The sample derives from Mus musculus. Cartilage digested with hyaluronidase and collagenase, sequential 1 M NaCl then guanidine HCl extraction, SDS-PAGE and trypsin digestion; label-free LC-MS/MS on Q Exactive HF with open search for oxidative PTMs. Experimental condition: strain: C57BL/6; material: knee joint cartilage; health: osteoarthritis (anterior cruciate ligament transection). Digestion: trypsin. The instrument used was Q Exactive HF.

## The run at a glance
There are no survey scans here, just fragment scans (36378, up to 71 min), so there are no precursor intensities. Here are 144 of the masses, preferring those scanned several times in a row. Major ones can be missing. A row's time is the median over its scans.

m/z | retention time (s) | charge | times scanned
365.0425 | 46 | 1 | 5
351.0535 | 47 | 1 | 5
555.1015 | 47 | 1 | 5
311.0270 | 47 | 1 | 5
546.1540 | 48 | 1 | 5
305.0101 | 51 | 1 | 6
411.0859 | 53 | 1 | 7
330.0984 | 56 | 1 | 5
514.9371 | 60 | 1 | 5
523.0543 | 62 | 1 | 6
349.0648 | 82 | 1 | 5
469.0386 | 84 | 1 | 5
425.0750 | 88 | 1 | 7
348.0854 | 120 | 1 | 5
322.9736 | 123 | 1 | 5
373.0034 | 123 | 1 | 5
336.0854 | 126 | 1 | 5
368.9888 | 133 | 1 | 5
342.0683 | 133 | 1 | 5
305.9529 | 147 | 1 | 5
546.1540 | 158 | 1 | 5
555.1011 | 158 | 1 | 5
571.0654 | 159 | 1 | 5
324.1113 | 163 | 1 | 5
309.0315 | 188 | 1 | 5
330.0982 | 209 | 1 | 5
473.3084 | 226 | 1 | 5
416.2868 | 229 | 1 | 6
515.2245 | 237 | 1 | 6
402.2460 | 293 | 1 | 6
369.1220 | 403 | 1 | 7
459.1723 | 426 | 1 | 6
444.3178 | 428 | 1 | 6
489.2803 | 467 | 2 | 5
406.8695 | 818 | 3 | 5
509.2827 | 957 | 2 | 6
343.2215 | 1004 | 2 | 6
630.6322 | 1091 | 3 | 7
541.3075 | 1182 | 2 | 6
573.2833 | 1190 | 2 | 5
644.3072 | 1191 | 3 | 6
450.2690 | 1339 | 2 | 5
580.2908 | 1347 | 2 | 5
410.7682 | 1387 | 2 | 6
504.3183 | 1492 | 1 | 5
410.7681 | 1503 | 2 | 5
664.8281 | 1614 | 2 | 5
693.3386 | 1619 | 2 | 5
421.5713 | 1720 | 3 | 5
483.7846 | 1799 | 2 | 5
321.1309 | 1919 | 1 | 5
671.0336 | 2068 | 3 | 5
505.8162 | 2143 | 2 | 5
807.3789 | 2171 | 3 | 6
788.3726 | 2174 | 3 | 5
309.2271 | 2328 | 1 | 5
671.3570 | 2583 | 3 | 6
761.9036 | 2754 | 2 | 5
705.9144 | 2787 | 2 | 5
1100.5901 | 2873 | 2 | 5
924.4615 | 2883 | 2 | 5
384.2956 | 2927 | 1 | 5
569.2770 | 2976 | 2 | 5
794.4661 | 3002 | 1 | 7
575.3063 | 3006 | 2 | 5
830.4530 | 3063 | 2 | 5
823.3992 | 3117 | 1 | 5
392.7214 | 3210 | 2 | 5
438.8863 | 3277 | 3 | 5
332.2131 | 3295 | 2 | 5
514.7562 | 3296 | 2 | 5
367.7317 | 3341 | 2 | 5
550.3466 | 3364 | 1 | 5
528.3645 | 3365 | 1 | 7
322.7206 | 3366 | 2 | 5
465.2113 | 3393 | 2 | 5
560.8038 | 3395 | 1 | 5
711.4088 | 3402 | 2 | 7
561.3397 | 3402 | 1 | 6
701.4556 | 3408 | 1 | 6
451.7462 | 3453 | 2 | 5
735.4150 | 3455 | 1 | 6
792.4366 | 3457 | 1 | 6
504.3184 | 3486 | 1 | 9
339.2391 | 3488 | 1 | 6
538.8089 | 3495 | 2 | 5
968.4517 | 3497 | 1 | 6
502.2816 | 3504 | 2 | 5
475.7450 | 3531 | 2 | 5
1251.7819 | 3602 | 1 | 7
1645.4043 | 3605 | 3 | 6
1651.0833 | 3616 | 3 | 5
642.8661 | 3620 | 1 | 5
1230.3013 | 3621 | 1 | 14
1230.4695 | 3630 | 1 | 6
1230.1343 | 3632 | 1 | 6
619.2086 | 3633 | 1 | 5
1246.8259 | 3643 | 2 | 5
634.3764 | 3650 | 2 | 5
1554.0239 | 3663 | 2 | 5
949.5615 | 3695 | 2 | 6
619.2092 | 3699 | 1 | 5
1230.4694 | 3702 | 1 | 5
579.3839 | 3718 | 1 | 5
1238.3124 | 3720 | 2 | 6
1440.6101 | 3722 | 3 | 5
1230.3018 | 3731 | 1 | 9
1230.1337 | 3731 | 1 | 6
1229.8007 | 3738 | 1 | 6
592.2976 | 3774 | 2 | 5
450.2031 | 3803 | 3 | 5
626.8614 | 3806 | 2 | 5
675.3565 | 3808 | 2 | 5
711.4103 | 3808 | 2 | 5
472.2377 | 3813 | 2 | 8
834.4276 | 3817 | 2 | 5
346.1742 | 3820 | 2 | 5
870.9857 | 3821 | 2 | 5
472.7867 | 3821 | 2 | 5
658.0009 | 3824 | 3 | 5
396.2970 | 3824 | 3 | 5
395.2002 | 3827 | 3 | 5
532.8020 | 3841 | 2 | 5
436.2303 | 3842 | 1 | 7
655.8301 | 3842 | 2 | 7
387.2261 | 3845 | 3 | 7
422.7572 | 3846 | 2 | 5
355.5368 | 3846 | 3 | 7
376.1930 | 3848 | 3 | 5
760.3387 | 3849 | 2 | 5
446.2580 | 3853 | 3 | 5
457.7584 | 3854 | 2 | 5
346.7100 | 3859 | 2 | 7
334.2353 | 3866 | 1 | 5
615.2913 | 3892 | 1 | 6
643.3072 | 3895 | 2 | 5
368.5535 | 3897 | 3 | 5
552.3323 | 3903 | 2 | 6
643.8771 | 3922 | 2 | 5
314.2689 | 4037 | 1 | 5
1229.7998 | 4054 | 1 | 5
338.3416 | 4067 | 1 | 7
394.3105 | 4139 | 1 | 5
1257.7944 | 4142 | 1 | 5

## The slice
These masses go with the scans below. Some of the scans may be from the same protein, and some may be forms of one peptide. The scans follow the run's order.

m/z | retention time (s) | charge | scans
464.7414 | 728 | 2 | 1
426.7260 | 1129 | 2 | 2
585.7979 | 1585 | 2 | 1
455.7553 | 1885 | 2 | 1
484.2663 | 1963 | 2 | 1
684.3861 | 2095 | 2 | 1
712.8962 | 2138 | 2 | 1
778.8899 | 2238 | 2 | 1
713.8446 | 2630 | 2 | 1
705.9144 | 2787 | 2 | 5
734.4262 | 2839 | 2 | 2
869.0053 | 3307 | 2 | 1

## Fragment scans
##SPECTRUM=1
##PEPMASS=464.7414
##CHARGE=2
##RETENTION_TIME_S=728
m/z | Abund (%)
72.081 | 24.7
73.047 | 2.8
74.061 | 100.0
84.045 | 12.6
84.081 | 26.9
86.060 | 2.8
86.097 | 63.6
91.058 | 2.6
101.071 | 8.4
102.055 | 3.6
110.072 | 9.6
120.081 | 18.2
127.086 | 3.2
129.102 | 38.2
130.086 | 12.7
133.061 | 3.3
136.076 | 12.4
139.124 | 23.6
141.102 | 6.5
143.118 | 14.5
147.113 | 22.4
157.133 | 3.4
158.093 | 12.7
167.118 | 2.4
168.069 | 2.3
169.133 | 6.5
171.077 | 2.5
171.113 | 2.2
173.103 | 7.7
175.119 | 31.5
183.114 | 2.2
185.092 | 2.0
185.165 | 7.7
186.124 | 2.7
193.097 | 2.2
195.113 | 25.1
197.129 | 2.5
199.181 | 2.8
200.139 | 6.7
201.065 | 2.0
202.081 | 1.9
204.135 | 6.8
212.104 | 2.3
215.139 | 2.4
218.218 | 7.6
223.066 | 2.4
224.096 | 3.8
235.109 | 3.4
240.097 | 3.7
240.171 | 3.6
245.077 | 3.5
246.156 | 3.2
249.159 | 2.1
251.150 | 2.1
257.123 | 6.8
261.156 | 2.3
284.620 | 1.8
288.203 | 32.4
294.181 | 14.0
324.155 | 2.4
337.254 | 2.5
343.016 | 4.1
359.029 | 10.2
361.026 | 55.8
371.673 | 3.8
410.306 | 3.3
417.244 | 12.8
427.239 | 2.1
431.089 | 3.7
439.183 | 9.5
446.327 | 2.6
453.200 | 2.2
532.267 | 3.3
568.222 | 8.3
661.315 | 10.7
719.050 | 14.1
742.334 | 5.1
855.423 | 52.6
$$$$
Possible peptides: unassigned

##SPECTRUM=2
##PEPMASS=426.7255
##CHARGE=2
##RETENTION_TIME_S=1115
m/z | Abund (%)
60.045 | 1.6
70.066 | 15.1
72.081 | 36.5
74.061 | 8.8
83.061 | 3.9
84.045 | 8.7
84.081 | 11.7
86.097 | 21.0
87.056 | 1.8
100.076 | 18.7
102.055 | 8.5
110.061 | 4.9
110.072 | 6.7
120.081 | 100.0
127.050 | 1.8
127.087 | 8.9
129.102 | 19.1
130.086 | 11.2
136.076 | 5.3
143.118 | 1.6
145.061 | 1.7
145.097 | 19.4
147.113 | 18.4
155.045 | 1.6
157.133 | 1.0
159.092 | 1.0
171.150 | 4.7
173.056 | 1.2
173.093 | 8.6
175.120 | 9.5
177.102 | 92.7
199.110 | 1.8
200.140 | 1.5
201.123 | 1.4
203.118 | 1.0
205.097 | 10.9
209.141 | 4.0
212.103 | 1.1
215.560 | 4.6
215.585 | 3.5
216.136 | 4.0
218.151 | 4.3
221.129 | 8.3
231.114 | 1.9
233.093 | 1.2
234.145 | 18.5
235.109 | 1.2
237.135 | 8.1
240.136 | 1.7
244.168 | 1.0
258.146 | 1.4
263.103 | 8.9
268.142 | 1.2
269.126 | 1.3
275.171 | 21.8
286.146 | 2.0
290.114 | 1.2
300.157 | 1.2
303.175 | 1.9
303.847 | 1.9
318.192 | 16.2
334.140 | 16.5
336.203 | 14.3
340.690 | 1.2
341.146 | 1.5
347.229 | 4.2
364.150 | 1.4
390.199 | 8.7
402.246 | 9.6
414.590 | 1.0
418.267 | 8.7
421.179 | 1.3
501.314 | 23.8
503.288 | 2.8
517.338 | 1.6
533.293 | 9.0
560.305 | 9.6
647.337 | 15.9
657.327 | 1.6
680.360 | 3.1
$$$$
Possible peptides:
  ATFDAISK, fairly confident, 90%
Annotated peaks: 60.045 [S immonium], 74.061 [T immonium], 84.081 [K-NH3 immonium], 86.097 [L/I immonium], 120.081 [F immonium], 129.102 [y1-H2O], 130.086 [y1-NH3], 145.097 [a2], 147.113 [y1], 173.093 [b2], 201.123 [y4-NH3++], 216.136 [y2-H2O], 234.145 [y2], 258.146 [y5-H2O++], 300.157 [internal-DAI], 334.140 [internal-FDA], 347.229 [y3], 364.150 [internal-TFD], 418.267 [y4], 533.293 [y5], 680.360 [y6]

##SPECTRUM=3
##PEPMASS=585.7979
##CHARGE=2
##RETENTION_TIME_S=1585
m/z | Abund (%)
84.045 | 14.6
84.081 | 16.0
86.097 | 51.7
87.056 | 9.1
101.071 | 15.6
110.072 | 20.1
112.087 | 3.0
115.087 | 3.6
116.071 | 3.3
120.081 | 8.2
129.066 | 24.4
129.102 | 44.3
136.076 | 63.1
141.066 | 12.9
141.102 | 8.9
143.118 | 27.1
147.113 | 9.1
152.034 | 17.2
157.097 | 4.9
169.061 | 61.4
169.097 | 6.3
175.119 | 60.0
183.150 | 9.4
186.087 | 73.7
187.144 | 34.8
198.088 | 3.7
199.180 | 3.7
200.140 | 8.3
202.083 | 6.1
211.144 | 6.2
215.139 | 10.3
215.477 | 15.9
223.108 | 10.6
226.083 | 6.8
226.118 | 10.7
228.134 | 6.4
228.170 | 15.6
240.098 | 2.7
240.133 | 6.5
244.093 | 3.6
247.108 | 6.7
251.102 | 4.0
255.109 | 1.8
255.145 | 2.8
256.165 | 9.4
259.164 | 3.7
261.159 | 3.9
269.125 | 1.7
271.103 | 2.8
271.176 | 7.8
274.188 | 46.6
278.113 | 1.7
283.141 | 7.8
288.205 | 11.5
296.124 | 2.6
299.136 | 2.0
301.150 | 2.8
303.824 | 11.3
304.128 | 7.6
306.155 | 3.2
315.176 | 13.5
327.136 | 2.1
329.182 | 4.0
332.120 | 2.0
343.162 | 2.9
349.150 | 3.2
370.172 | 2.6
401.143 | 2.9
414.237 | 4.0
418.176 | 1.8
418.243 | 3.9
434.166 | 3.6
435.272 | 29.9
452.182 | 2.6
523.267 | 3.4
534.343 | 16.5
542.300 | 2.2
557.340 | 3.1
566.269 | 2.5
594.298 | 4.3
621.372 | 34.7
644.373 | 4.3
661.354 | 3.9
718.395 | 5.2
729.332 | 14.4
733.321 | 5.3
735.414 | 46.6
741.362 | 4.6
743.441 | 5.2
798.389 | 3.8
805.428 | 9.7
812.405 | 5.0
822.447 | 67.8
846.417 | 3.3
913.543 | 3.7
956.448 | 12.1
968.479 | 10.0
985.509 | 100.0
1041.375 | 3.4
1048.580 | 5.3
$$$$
Possible peptides:
  GQYSNSVFIR, confident, 99%
Annotated peaks: 84.045 [Q-NH3 immonium], 86.097 [L/I immonium], 87.056 [N immonium], 101.071 [Q immonium], 112.087 [R-NH3 immonium], 120.081 [F immonium], 136.076 [Y immonium], 169.061 [b2-NH3], 175.119 [y1], 186.087 [b2], 202.083 [internal-SN], 223.108 [internal-YS-CO], 251.102 [internal-YS], 261.159 [internal-FI], 271.176 [y2-NH3], 283.141 [internal-NSV-H2O], 288.205 [y2], 301.150 [internal-NSV], 349.150 [b3], 418.176 [b4-H2O], 418.243 [y3-NH3], 435.272 [y3], 534.343 [y4], 621.372 [y5], 718.395 [y6-NH3], 735.414 [y6], 805.428 [y7-NH3], 822.447 [y7], 968.479 [y8-NH3], 985.509 [y8]

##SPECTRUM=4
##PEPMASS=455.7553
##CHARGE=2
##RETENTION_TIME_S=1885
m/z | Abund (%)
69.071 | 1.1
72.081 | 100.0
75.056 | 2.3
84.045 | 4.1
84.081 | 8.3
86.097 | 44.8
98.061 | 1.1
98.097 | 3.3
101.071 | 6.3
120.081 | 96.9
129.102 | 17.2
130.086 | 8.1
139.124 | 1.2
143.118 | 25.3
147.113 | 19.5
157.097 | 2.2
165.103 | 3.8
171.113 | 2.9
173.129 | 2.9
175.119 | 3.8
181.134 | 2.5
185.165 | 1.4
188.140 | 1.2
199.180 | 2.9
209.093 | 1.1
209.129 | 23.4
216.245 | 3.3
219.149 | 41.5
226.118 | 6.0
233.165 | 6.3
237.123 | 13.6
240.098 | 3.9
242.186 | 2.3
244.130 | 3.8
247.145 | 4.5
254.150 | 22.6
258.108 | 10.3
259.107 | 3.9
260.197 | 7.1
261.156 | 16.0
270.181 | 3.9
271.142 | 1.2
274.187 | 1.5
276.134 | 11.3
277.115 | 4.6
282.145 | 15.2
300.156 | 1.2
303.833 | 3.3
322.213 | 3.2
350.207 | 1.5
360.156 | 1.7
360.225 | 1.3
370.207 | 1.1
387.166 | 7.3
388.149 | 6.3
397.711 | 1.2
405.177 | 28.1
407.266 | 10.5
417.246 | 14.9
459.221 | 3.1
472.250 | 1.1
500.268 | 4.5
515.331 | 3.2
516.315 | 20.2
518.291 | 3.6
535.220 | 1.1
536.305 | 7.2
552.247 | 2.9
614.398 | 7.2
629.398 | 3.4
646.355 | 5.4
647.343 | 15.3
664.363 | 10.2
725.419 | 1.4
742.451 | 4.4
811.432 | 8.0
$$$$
Possible peptides:
  VFQEFIK, confident, 99%
Annotated peaks: 72.081 [V immonium], 84.045 [E-H2O immonium], 84.081 [K-NH3 immonium], 86.097 [L/I immonium], 101.071 [Q immonium], 120.081 [F immonium], 129.102 [y1-H2O], 130.086 [y1-NH3], 147.113 [y1], 219.149 [a2], 240.098 [internal-QE-H2O], 242.186 [y2-H2O], 247.145 [b2], 258.108 [internal-QE], 260.197 [y2], 276.134 [internal-FQ], 387.166 [internal-FQE-H2O], 397.711 [y6-NH3++], 405.177 [internal-FQE], 407.266 [y3], 518.291 [y4-H2O], 536.305 [y4], 552.247 [internal-FQEF], 646.355 [y5-H2O], 647.343 [y5-NH3], 664.363 [y5], 811.432 [y6]

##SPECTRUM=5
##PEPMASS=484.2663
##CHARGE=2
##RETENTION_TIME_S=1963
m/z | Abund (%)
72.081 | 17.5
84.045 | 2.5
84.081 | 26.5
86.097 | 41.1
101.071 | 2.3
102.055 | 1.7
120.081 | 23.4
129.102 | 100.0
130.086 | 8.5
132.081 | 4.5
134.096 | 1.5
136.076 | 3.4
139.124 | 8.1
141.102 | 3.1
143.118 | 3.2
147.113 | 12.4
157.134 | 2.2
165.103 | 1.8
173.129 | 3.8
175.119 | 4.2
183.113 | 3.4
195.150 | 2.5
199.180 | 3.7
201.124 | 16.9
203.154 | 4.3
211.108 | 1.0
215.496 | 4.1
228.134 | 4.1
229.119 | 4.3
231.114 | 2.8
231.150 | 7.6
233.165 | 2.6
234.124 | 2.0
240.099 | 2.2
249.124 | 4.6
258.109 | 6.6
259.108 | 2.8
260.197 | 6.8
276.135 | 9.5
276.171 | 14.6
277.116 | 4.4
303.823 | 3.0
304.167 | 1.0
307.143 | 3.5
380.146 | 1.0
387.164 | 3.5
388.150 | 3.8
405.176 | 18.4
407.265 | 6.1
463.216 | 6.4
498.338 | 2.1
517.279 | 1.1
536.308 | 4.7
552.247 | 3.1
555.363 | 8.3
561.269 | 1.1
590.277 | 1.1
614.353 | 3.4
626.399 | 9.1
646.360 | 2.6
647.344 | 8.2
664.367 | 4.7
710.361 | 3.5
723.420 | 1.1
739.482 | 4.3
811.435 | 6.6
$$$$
Compared with scan 4, this peptide measures about 57.02 Da heavier. Recurring here: scan 4's y1, y2, y3, y4, y5 and y6. Moved by the same mass: that scan's b2 to 304.167.
Possible peptides:
  (cam)-VFQEFIK, fairly confident, 85%
Annotated peaks: 72.081 [V immonium], 84.045 [E-H2O immonium], 84.081 [K-NH3 immonium], 86.097 [L/I immonium], 101.071 [Q immonium], 102.055 [E immonium], 120.081 [F immonium], 129.102 [a1], 130.086 [y1-NH3], 147.113 [y1], 240.099 [internal-QE-H2O], 258.109 [internal-QE], 260.197 [y2], 276.135 [internal-FQ], 276.171 [a2], 304.167 [b2], 387.164 [internal-FQE-H2O], 405.176 [internal-FQE], 407.265 [y3], 536.308 [y4], 552.247 [internal-FQEF], 561.269 [b4], 646.360 [y5-H2O], 647.344 [y5-NH3], 664.367 [y5], 811.435 [y6]

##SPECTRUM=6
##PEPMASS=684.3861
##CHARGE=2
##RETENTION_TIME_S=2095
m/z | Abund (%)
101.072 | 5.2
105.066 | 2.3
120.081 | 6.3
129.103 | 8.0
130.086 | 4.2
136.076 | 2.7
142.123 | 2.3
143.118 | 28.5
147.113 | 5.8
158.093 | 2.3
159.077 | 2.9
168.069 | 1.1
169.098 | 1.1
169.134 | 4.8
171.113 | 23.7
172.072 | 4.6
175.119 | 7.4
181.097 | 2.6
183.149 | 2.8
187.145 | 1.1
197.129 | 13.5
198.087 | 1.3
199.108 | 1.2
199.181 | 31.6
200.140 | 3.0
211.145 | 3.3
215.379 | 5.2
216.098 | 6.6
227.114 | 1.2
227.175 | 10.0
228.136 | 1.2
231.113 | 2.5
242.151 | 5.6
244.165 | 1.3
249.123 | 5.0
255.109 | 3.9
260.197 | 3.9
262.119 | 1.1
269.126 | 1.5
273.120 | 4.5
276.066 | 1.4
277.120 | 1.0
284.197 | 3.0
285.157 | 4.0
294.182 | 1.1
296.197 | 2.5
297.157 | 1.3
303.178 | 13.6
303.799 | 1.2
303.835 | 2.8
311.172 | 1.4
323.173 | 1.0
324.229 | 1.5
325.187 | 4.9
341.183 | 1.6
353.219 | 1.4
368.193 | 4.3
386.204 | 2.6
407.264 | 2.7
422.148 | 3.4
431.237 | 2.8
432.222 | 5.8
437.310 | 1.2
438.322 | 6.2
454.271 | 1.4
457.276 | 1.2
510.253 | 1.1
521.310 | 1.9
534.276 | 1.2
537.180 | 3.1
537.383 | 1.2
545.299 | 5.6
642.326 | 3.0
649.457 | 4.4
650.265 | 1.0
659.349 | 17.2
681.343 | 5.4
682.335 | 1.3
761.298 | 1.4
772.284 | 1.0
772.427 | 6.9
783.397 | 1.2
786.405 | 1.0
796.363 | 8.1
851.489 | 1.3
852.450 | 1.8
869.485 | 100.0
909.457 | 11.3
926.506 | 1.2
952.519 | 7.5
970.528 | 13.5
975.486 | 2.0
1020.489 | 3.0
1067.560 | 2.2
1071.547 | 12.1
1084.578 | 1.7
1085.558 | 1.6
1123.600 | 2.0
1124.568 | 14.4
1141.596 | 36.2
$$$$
Possible peptides:
  LLGNTPLNLEQR, confident, 99%
Annotated peaks: 101.072 [Q immonium], 158.093 [y1-NH3], 172.072 [internal-GN], 175.119 [y1], 181.097 [internal-TP-H2O], 183.149 [internal-PL-CO], 198.087 [internal-NT-H2O], 199.108 [internal-TP], 199.181 [a2], 200.140 [internal-LN-CO], 211.145 [internal-PL], 216.098 [internal-NT], 227.175 [b2], 228.136 [internal-LN], 255.109 [internal-GNT-H2O], 273.120 [internal-GNT], 284.197 [b3], 285.157 [internal-LGN], 303.178 [y2], 325.187 [internal-PLN], 386.204 [internal-LGNT], 432.222 [y3], 534.276 [y9-NH3++], 545.299 [y4], 642.326 [y5-NH3], 659.349 [y5], 772.427 [y6], 852.450 [y7-NH3], 869.485 [y7], 952.519 [y8-H2O], 970.528 [y8], 1067.560 [y9-NH3], 1084.578 [y9], 1124.568 [y10-NH3], 1141.596 [y10]
Likely interfering peptide: AVASQLDC(cam)NFLK (2+, m/z 683.34): 147.113 [y1], 171.113 [b2], 242.151 [b3], 260.197 [y2], 407.264 [y3], 521.310 [y4], 681.343 [y5], 796.363 [y6]

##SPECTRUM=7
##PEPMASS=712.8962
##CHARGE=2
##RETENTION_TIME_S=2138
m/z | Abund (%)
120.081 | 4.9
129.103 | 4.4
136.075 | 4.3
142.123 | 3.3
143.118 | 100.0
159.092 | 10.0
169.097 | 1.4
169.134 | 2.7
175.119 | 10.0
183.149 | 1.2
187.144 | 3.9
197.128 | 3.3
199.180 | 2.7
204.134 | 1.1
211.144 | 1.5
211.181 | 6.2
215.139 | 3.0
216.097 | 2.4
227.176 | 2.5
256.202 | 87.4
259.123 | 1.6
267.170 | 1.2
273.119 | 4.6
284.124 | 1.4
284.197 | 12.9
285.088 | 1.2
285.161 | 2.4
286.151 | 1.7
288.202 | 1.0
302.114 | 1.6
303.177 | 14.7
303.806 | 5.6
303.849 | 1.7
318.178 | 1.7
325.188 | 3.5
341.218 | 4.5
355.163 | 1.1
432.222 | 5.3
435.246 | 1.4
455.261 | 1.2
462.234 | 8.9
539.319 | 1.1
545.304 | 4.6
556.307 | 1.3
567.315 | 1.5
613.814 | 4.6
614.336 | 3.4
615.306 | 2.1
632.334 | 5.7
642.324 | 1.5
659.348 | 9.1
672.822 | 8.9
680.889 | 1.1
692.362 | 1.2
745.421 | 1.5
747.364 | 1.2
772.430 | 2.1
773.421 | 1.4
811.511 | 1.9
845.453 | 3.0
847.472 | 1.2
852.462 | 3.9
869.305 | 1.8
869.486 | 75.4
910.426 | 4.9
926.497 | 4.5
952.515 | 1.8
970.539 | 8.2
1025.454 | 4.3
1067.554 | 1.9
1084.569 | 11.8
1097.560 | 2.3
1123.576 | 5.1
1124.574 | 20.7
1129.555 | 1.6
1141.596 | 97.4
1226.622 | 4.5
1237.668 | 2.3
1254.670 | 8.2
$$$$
Compared with scan 6, the neutral mass is about 57.02 Da heavier. Shared peaks include that scan's y3, y4, y5, y6, y7, y8, y9 and y10. Shifted by that mass: that scan's b2 to 284.197, b3 to 341.218.
Possible peptides:
  (cam)-LLGNTPLNLEQR, leaning, 80%
Annotated peaks: 143.118 [a1], 175.119 [y1], 183.149 [internal-PL-CO], 211.144 [internal-PL], 216.097 [internal-NT], 256.202 [a2], 273.119 [internal-GNT], 284.197 [b2], 286.151 [y2-NH3], 303.177 [y2], 325.188 [internal-PLN], 341.218 [b3], 432.222 [y3], 435.246 [y7++], 455.261 [b4], 545.304 [y4], 556.307 [b5], 567.315 [internal-PLNLE], 642.324 [y5-NH3], 659.348 [y5], 772.430 [y6], 852.462 [y7-NH3], 869.486 [y7], 952.515 [y8-H2O], 970.539 [y8], 1067.554 [y9-NH3], 1084.569 [y9], 1123.576 [y10-H2O], 1124.574 [y10-NH3], 1141.596 [y10], 1254.670 [y11]

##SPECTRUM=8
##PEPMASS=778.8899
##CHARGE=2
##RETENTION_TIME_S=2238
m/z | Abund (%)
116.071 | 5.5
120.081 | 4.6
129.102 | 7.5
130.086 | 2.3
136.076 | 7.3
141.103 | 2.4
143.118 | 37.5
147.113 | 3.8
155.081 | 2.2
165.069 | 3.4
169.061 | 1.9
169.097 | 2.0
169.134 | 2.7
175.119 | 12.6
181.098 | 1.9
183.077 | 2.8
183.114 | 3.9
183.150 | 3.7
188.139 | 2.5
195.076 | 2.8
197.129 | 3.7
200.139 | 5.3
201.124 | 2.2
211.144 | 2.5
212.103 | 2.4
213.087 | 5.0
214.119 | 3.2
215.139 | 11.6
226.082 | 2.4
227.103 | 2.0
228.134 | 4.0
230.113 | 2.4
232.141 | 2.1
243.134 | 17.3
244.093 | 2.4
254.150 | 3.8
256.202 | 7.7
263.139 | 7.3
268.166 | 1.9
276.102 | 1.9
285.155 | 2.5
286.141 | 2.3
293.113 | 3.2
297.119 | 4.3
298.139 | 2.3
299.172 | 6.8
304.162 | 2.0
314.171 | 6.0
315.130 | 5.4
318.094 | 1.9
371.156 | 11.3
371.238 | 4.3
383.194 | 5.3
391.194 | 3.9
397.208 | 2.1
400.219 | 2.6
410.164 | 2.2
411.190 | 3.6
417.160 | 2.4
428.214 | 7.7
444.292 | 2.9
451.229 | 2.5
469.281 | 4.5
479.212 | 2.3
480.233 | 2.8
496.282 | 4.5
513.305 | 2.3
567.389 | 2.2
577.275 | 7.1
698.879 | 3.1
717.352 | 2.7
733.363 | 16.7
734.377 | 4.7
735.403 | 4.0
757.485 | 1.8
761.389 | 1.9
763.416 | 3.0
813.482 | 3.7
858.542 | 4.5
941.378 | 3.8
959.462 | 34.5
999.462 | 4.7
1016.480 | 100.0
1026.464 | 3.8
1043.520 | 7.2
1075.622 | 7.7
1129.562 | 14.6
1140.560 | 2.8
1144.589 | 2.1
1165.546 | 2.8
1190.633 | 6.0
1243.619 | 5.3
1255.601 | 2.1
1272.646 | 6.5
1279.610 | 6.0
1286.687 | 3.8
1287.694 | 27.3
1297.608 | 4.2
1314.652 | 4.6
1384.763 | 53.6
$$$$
Possible peptides:
  LEANIGPEGVWSER, confident, 99%
Annotated peaks: 175.119 [y1], 215.139 [a2], 243.134 [b2], 268.166 [internal-IGP], 285.155 [internal-NIG], 286.141 [internal-EGV], 297.119 [internal-EAN-H2O], 299.172 [internal-ANI], 304.162 [y2], 314.171 [b3], 315.130 [internal-EAN], 383.194 [internal-PEGV], 391.194 [y3], 397.208 [internal-IGPE], 400.219 [a4], 411.190 [b4-NH3], 428.214 [b4], 480.233 [y8++], 577.275 [y4], 733.363 [y6], 959.462 [y8], 999.462 [y9-NH3], 1016.480 [y9], 1129.562 [y10], 1243.619 [y11], 1297.608 [y12-NH3], 1314.652 [y12]

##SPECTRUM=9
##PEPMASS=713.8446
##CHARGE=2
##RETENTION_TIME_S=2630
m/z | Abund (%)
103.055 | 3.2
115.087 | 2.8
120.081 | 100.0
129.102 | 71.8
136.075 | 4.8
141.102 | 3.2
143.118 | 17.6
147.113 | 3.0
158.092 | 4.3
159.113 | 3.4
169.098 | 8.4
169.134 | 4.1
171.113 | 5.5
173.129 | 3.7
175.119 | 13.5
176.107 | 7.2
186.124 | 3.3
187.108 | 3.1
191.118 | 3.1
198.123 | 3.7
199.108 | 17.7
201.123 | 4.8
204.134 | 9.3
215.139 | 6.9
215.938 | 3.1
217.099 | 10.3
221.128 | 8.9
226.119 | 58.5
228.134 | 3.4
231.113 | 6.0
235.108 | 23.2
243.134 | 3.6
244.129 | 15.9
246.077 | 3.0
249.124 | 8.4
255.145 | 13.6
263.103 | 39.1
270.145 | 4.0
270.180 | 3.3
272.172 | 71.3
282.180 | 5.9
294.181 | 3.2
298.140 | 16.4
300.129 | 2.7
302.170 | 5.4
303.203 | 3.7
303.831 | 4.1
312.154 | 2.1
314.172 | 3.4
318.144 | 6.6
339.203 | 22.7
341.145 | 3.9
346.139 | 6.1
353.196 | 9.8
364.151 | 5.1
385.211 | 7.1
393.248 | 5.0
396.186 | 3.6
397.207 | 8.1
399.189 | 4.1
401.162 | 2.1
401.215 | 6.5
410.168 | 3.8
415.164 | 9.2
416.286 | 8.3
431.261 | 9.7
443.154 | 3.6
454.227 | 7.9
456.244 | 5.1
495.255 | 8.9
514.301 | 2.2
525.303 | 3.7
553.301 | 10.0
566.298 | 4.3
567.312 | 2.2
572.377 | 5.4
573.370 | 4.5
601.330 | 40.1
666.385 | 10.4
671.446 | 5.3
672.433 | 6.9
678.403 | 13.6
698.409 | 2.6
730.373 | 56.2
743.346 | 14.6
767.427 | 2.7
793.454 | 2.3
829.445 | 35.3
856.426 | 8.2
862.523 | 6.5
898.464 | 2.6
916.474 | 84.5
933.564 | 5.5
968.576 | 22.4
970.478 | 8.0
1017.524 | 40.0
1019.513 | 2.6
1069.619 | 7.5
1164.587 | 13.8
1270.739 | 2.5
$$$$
Possible peptides:
  FDFTSVESIEPR, confident, 99%
Annotated peaks: 120.081 [F immonium], 158.092 [y1-NH3], 159.113 [internal-SV-CO], 169.098 [internal-SV-H2O], 173.129 [internal-SI-CO], 175.119 [y1], 187.108 [internal-SV], 201.123 [internal-SI], 215.139 [internal-IE-CO], 221.128 [internal-FT-CO], 231.113 [internal-FT-H2O], 235.108 [a2], 243.134 [internal-IE], 249.124 [internal-FT], 255.145 [y2-NH3], 263.103 [b2], 272.172 [y2], 346.139 [internal-DFT-H2O], 364.151 [internal-DFT], 401.215 [y3], 410.168 [b3], 514.301 [y4], 601.330 [y5], 730.373 [y6], 829.445 [y7], 898.464 [y8-H2O], 916.474 [y8], 1017.524 [y9], 1164.587 [y10]

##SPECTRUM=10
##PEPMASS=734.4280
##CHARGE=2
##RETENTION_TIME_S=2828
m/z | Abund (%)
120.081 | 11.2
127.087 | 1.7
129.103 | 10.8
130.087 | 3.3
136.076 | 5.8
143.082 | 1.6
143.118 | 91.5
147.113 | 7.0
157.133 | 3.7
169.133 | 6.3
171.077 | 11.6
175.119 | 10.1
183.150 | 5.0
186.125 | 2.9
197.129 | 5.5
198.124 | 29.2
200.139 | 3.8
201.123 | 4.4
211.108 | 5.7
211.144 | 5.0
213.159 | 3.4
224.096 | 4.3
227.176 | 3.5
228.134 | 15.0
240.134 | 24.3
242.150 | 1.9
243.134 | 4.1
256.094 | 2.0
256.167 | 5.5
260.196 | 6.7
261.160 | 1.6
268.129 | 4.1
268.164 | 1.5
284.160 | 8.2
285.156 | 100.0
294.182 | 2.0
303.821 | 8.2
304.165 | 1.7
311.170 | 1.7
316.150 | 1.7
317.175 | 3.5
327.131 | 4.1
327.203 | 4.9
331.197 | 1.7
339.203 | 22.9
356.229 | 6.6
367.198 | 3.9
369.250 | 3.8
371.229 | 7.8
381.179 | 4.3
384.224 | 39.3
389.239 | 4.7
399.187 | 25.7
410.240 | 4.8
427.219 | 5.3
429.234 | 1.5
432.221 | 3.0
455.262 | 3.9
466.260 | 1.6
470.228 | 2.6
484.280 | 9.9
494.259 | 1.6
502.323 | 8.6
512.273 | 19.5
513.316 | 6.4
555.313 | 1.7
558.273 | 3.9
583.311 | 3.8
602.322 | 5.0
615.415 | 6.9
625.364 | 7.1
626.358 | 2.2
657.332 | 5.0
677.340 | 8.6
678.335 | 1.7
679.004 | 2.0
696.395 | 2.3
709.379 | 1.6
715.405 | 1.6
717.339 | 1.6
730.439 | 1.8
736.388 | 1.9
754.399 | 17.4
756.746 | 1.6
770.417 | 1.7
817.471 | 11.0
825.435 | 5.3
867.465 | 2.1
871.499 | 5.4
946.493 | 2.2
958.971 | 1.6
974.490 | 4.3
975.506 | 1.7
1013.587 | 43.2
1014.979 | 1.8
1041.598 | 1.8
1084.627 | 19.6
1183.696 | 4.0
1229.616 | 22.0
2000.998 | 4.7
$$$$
Possible peptides:
  (cam)-LNVAPVSDIIEIK, leaning, 65%
Annotated peaks: 129.103 [y1-H2O], 130.087 [y1-NH3], 143.118 [a1], 147.113 [y1], 169.133 [internal-PV-CO], 197.129 [internal-PV], 227.176 [internal-II], 243.134 [internal-IE], 260.196 [y2], 268.129 [b2-NH3], 268.164 [internal-VAP], 284.160 [internal-PVS], 285.156 [b2], 316.150 [internal-SDI], 356.229 [a3], 367.198 [b3-NH3], 371.229 [y3-H2O], 384.224 [b3], 389.239 [y3], 399.187 [internal-PVSD], 429.234 [internal-SDII], 455.262 [b4], 502.323 [y4], 512.273 [internal-PVSDI], 615.415 [y5], 730.439 [y6], 817.471 [y7], 1013.587 [y9], 1084.627 [y10], 1183.696 [y11]

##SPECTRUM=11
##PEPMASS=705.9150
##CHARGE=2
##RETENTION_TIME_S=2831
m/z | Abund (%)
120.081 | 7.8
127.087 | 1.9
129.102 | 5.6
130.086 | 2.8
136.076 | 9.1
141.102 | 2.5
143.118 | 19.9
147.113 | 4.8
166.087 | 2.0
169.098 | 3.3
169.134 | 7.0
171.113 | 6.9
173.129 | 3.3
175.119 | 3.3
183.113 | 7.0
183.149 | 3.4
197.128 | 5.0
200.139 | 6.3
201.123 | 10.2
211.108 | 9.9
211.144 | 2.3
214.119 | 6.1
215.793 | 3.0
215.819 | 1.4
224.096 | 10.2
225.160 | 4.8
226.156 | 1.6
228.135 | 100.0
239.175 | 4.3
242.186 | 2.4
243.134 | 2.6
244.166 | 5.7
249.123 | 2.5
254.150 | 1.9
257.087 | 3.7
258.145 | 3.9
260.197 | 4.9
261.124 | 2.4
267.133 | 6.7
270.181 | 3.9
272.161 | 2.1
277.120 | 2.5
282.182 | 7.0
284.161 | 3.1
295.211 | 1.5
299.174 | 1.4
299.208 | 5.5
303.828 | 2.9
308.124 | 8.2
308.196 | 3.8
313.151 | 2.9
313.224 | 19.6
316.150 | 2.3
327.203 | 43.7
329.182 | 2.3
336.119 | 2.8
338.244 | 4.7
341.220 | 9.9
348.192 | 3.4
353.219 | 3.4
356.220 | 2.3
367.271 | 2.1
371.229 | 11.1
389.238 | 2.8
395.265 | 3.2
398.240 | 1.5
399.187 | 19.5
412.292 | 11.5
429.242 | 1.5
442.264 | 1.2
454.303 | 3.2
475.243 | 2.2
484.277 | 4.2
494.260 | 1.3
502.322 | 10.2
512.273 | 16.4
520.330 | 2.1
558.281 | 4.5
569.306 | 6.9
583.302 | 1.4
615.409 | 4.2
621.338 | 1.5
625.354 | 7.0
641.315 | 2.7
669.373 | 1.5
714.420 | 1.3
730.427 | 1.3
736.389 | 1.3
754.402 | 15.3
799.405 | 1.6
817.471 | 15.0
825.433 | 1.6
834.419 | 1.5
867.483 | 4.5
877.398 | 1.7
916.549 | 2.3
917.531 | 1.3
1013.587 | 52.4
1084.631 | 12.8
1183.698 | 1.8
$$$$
Possible peptides:
  LNVAPVSDIIEIK, confident, 99%
Annotated peaks: 129.102 [y1-H2O], 130.086 [y1-NH3], 141.102 [internal-AP-CO], 143.118 [internal-VA-CO], 147.113 [y1], 169.098 [internal-AP], 169.134 [internal-PV-CO], 171.113 [internal-VA], 197.128 [internal-PV], 200.139 [a2], 211.108 [b2-NH3], 214.119 [internal-NV], 228.135 [b2], 242.186 [y2-H2O], 243.134 [internal-IE], 260.197 [y2], 284.161 [internal-PVS], 299.208 [a3], 316.150 [internal-SDI], 327.203 [b3], 356.220 [internal-IIE], 371.229 [y3-H2O], 389.238 [y3], 398.240 [b4], 399.187 [internal-PVSD], 502.322 [y4], 512.273 [internal-PVSDI], 615.409 [y5], 625.354 [internal-PVSDII], 730.427 [y6], 817.471 [y7], 916.549 [y8], 1013.587 [y9], 1084.631 [y10], 1183.698 [y11]

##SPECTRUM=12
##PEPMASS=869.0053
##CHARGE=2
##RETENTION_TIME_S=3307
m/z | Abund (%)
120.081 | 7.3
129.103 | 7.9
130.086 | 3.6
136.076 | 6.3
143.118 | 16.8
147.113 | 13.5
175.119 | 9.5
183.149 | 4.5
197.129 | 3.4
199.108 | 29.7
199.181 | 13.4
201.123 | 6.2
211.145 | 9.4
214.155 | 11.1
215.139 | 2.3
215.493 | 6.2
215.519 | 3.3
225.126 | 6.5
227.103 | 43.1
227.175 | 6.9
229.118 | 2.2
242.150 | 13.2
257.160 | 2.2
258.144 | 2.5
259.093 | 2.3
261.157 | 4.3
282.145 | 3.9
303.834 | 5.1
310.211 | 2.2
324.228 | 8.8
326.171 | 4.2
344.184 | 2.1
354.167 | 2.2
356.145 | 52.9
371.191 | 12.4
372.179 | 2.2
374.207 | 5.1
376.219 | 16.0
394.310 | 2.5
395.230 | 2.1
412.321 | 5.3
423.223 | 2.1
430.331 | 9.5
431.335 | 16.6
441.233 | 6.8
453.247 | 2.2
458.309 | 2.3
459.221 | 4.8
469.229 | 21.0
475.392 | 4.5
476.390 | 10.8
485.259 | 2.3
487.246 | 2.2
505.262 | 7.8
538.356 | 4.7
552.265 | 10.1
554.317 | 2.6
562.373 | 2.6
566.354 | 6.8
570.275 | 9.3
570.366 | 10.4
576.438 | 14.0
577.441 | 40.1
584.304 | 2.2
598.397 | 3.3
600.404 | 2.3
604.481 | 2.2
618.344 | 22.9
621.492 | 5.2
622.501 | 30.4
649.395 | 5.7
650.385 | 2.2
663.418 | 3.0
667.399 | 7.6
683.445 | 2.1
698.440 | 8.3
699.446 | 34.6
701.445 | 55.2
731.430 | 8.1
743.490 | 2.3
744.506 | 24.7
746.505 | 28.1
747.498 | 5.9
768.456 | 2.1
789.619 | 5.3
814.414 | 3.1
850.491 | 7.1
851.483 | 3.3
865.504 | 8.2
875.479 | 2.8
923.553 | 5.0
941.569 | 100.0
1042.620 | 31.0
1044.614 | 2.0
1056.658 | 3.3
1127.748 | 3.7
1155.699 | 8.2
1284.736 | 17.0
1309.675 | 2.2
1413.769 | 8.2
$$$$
Possible peptides:
  LLPEELTPLILETQK, confident, 99%
Annotated peaks: 129.103 [y1-H2O], 130.086 [y1-NH3], 147.113 [y1], 199.181 [a2], 227.175 [b2], 257.160 [y2-H2O], 258.144 [y2-NH3], 324.228 [b3], 326.171 [internal-ELT-H2O], 344.184 [internal-ELT], 354.167 [internal-EEL-H2O], 356.145 [internal-PEE], 372.179 [internal-EEL], 376.219 [y3], 441.233 [internal-ELTP], 469.229 [internal-LPEE], 505.262 [y4], 566.354 [internal-PLILE], 570.275 [internal-PEELT], 618.344 [y5], 667.399 [internal-PLILET], 731.430 [y6], 923.553 [y8-H2O], 941.569 [y8], 1042.620 [y9], 1155.699 [y10], 1284.736 [y11]

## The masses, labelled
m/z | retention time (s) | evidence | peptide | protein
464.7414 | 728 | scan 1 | unknown | -
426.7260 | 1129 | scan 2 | ATFDAISK | Rps2
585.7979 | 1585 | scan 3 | GQYSNSVFIR | Phex
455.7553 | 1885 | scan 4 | VFQEFIK | Anxa6
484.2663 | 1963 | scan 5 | (cam)-VFQEFIK | Anxa6
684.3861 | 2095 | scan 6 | LLGNTPLNLEQR | Adgre5
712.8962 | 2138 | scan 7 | (cam)-LLGNTPLNLEQR (uncertain) | Adgre5, if the peptide is right
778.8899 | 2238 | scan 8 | LEANIGPEGVWSER | Phex
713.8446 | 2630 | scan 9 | FDFTSVESIEPR | Adgre5
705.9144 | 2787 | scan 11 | LNVAPVSDIIEIK | Etfa
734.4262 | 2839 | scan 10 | (cam)-LNVAPVSDIIEIK (uncertain) | Etfa, if the peptide is right
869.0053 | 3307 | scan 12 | LLPEELTPLILETQK | Etfa

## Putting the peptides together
- Scans 3 and 8: 2 peptides of Phosphate-regulating neutral endopeptidase PHEX (Phex, P70669). These scans cover residues 170-183 and 196-205 of its 749 residues.
- Scans 6 and 9: 2 peptides of Adhesion G protein-coupled receptor E5 (Adgre5, Q9Z0M6). These scans cover residues 411-422 and 466-477 of its 818 residues. Scan 7 may belong here too.
- Scans 11 and 12: 2 peptides of Electron transfer flavoprotein subunit alpha, mitochondrial (Etfa, Q99LC5). These scans cover residues 87-101 and 127-139 of its 333 residues. Scan 10 may belong here too.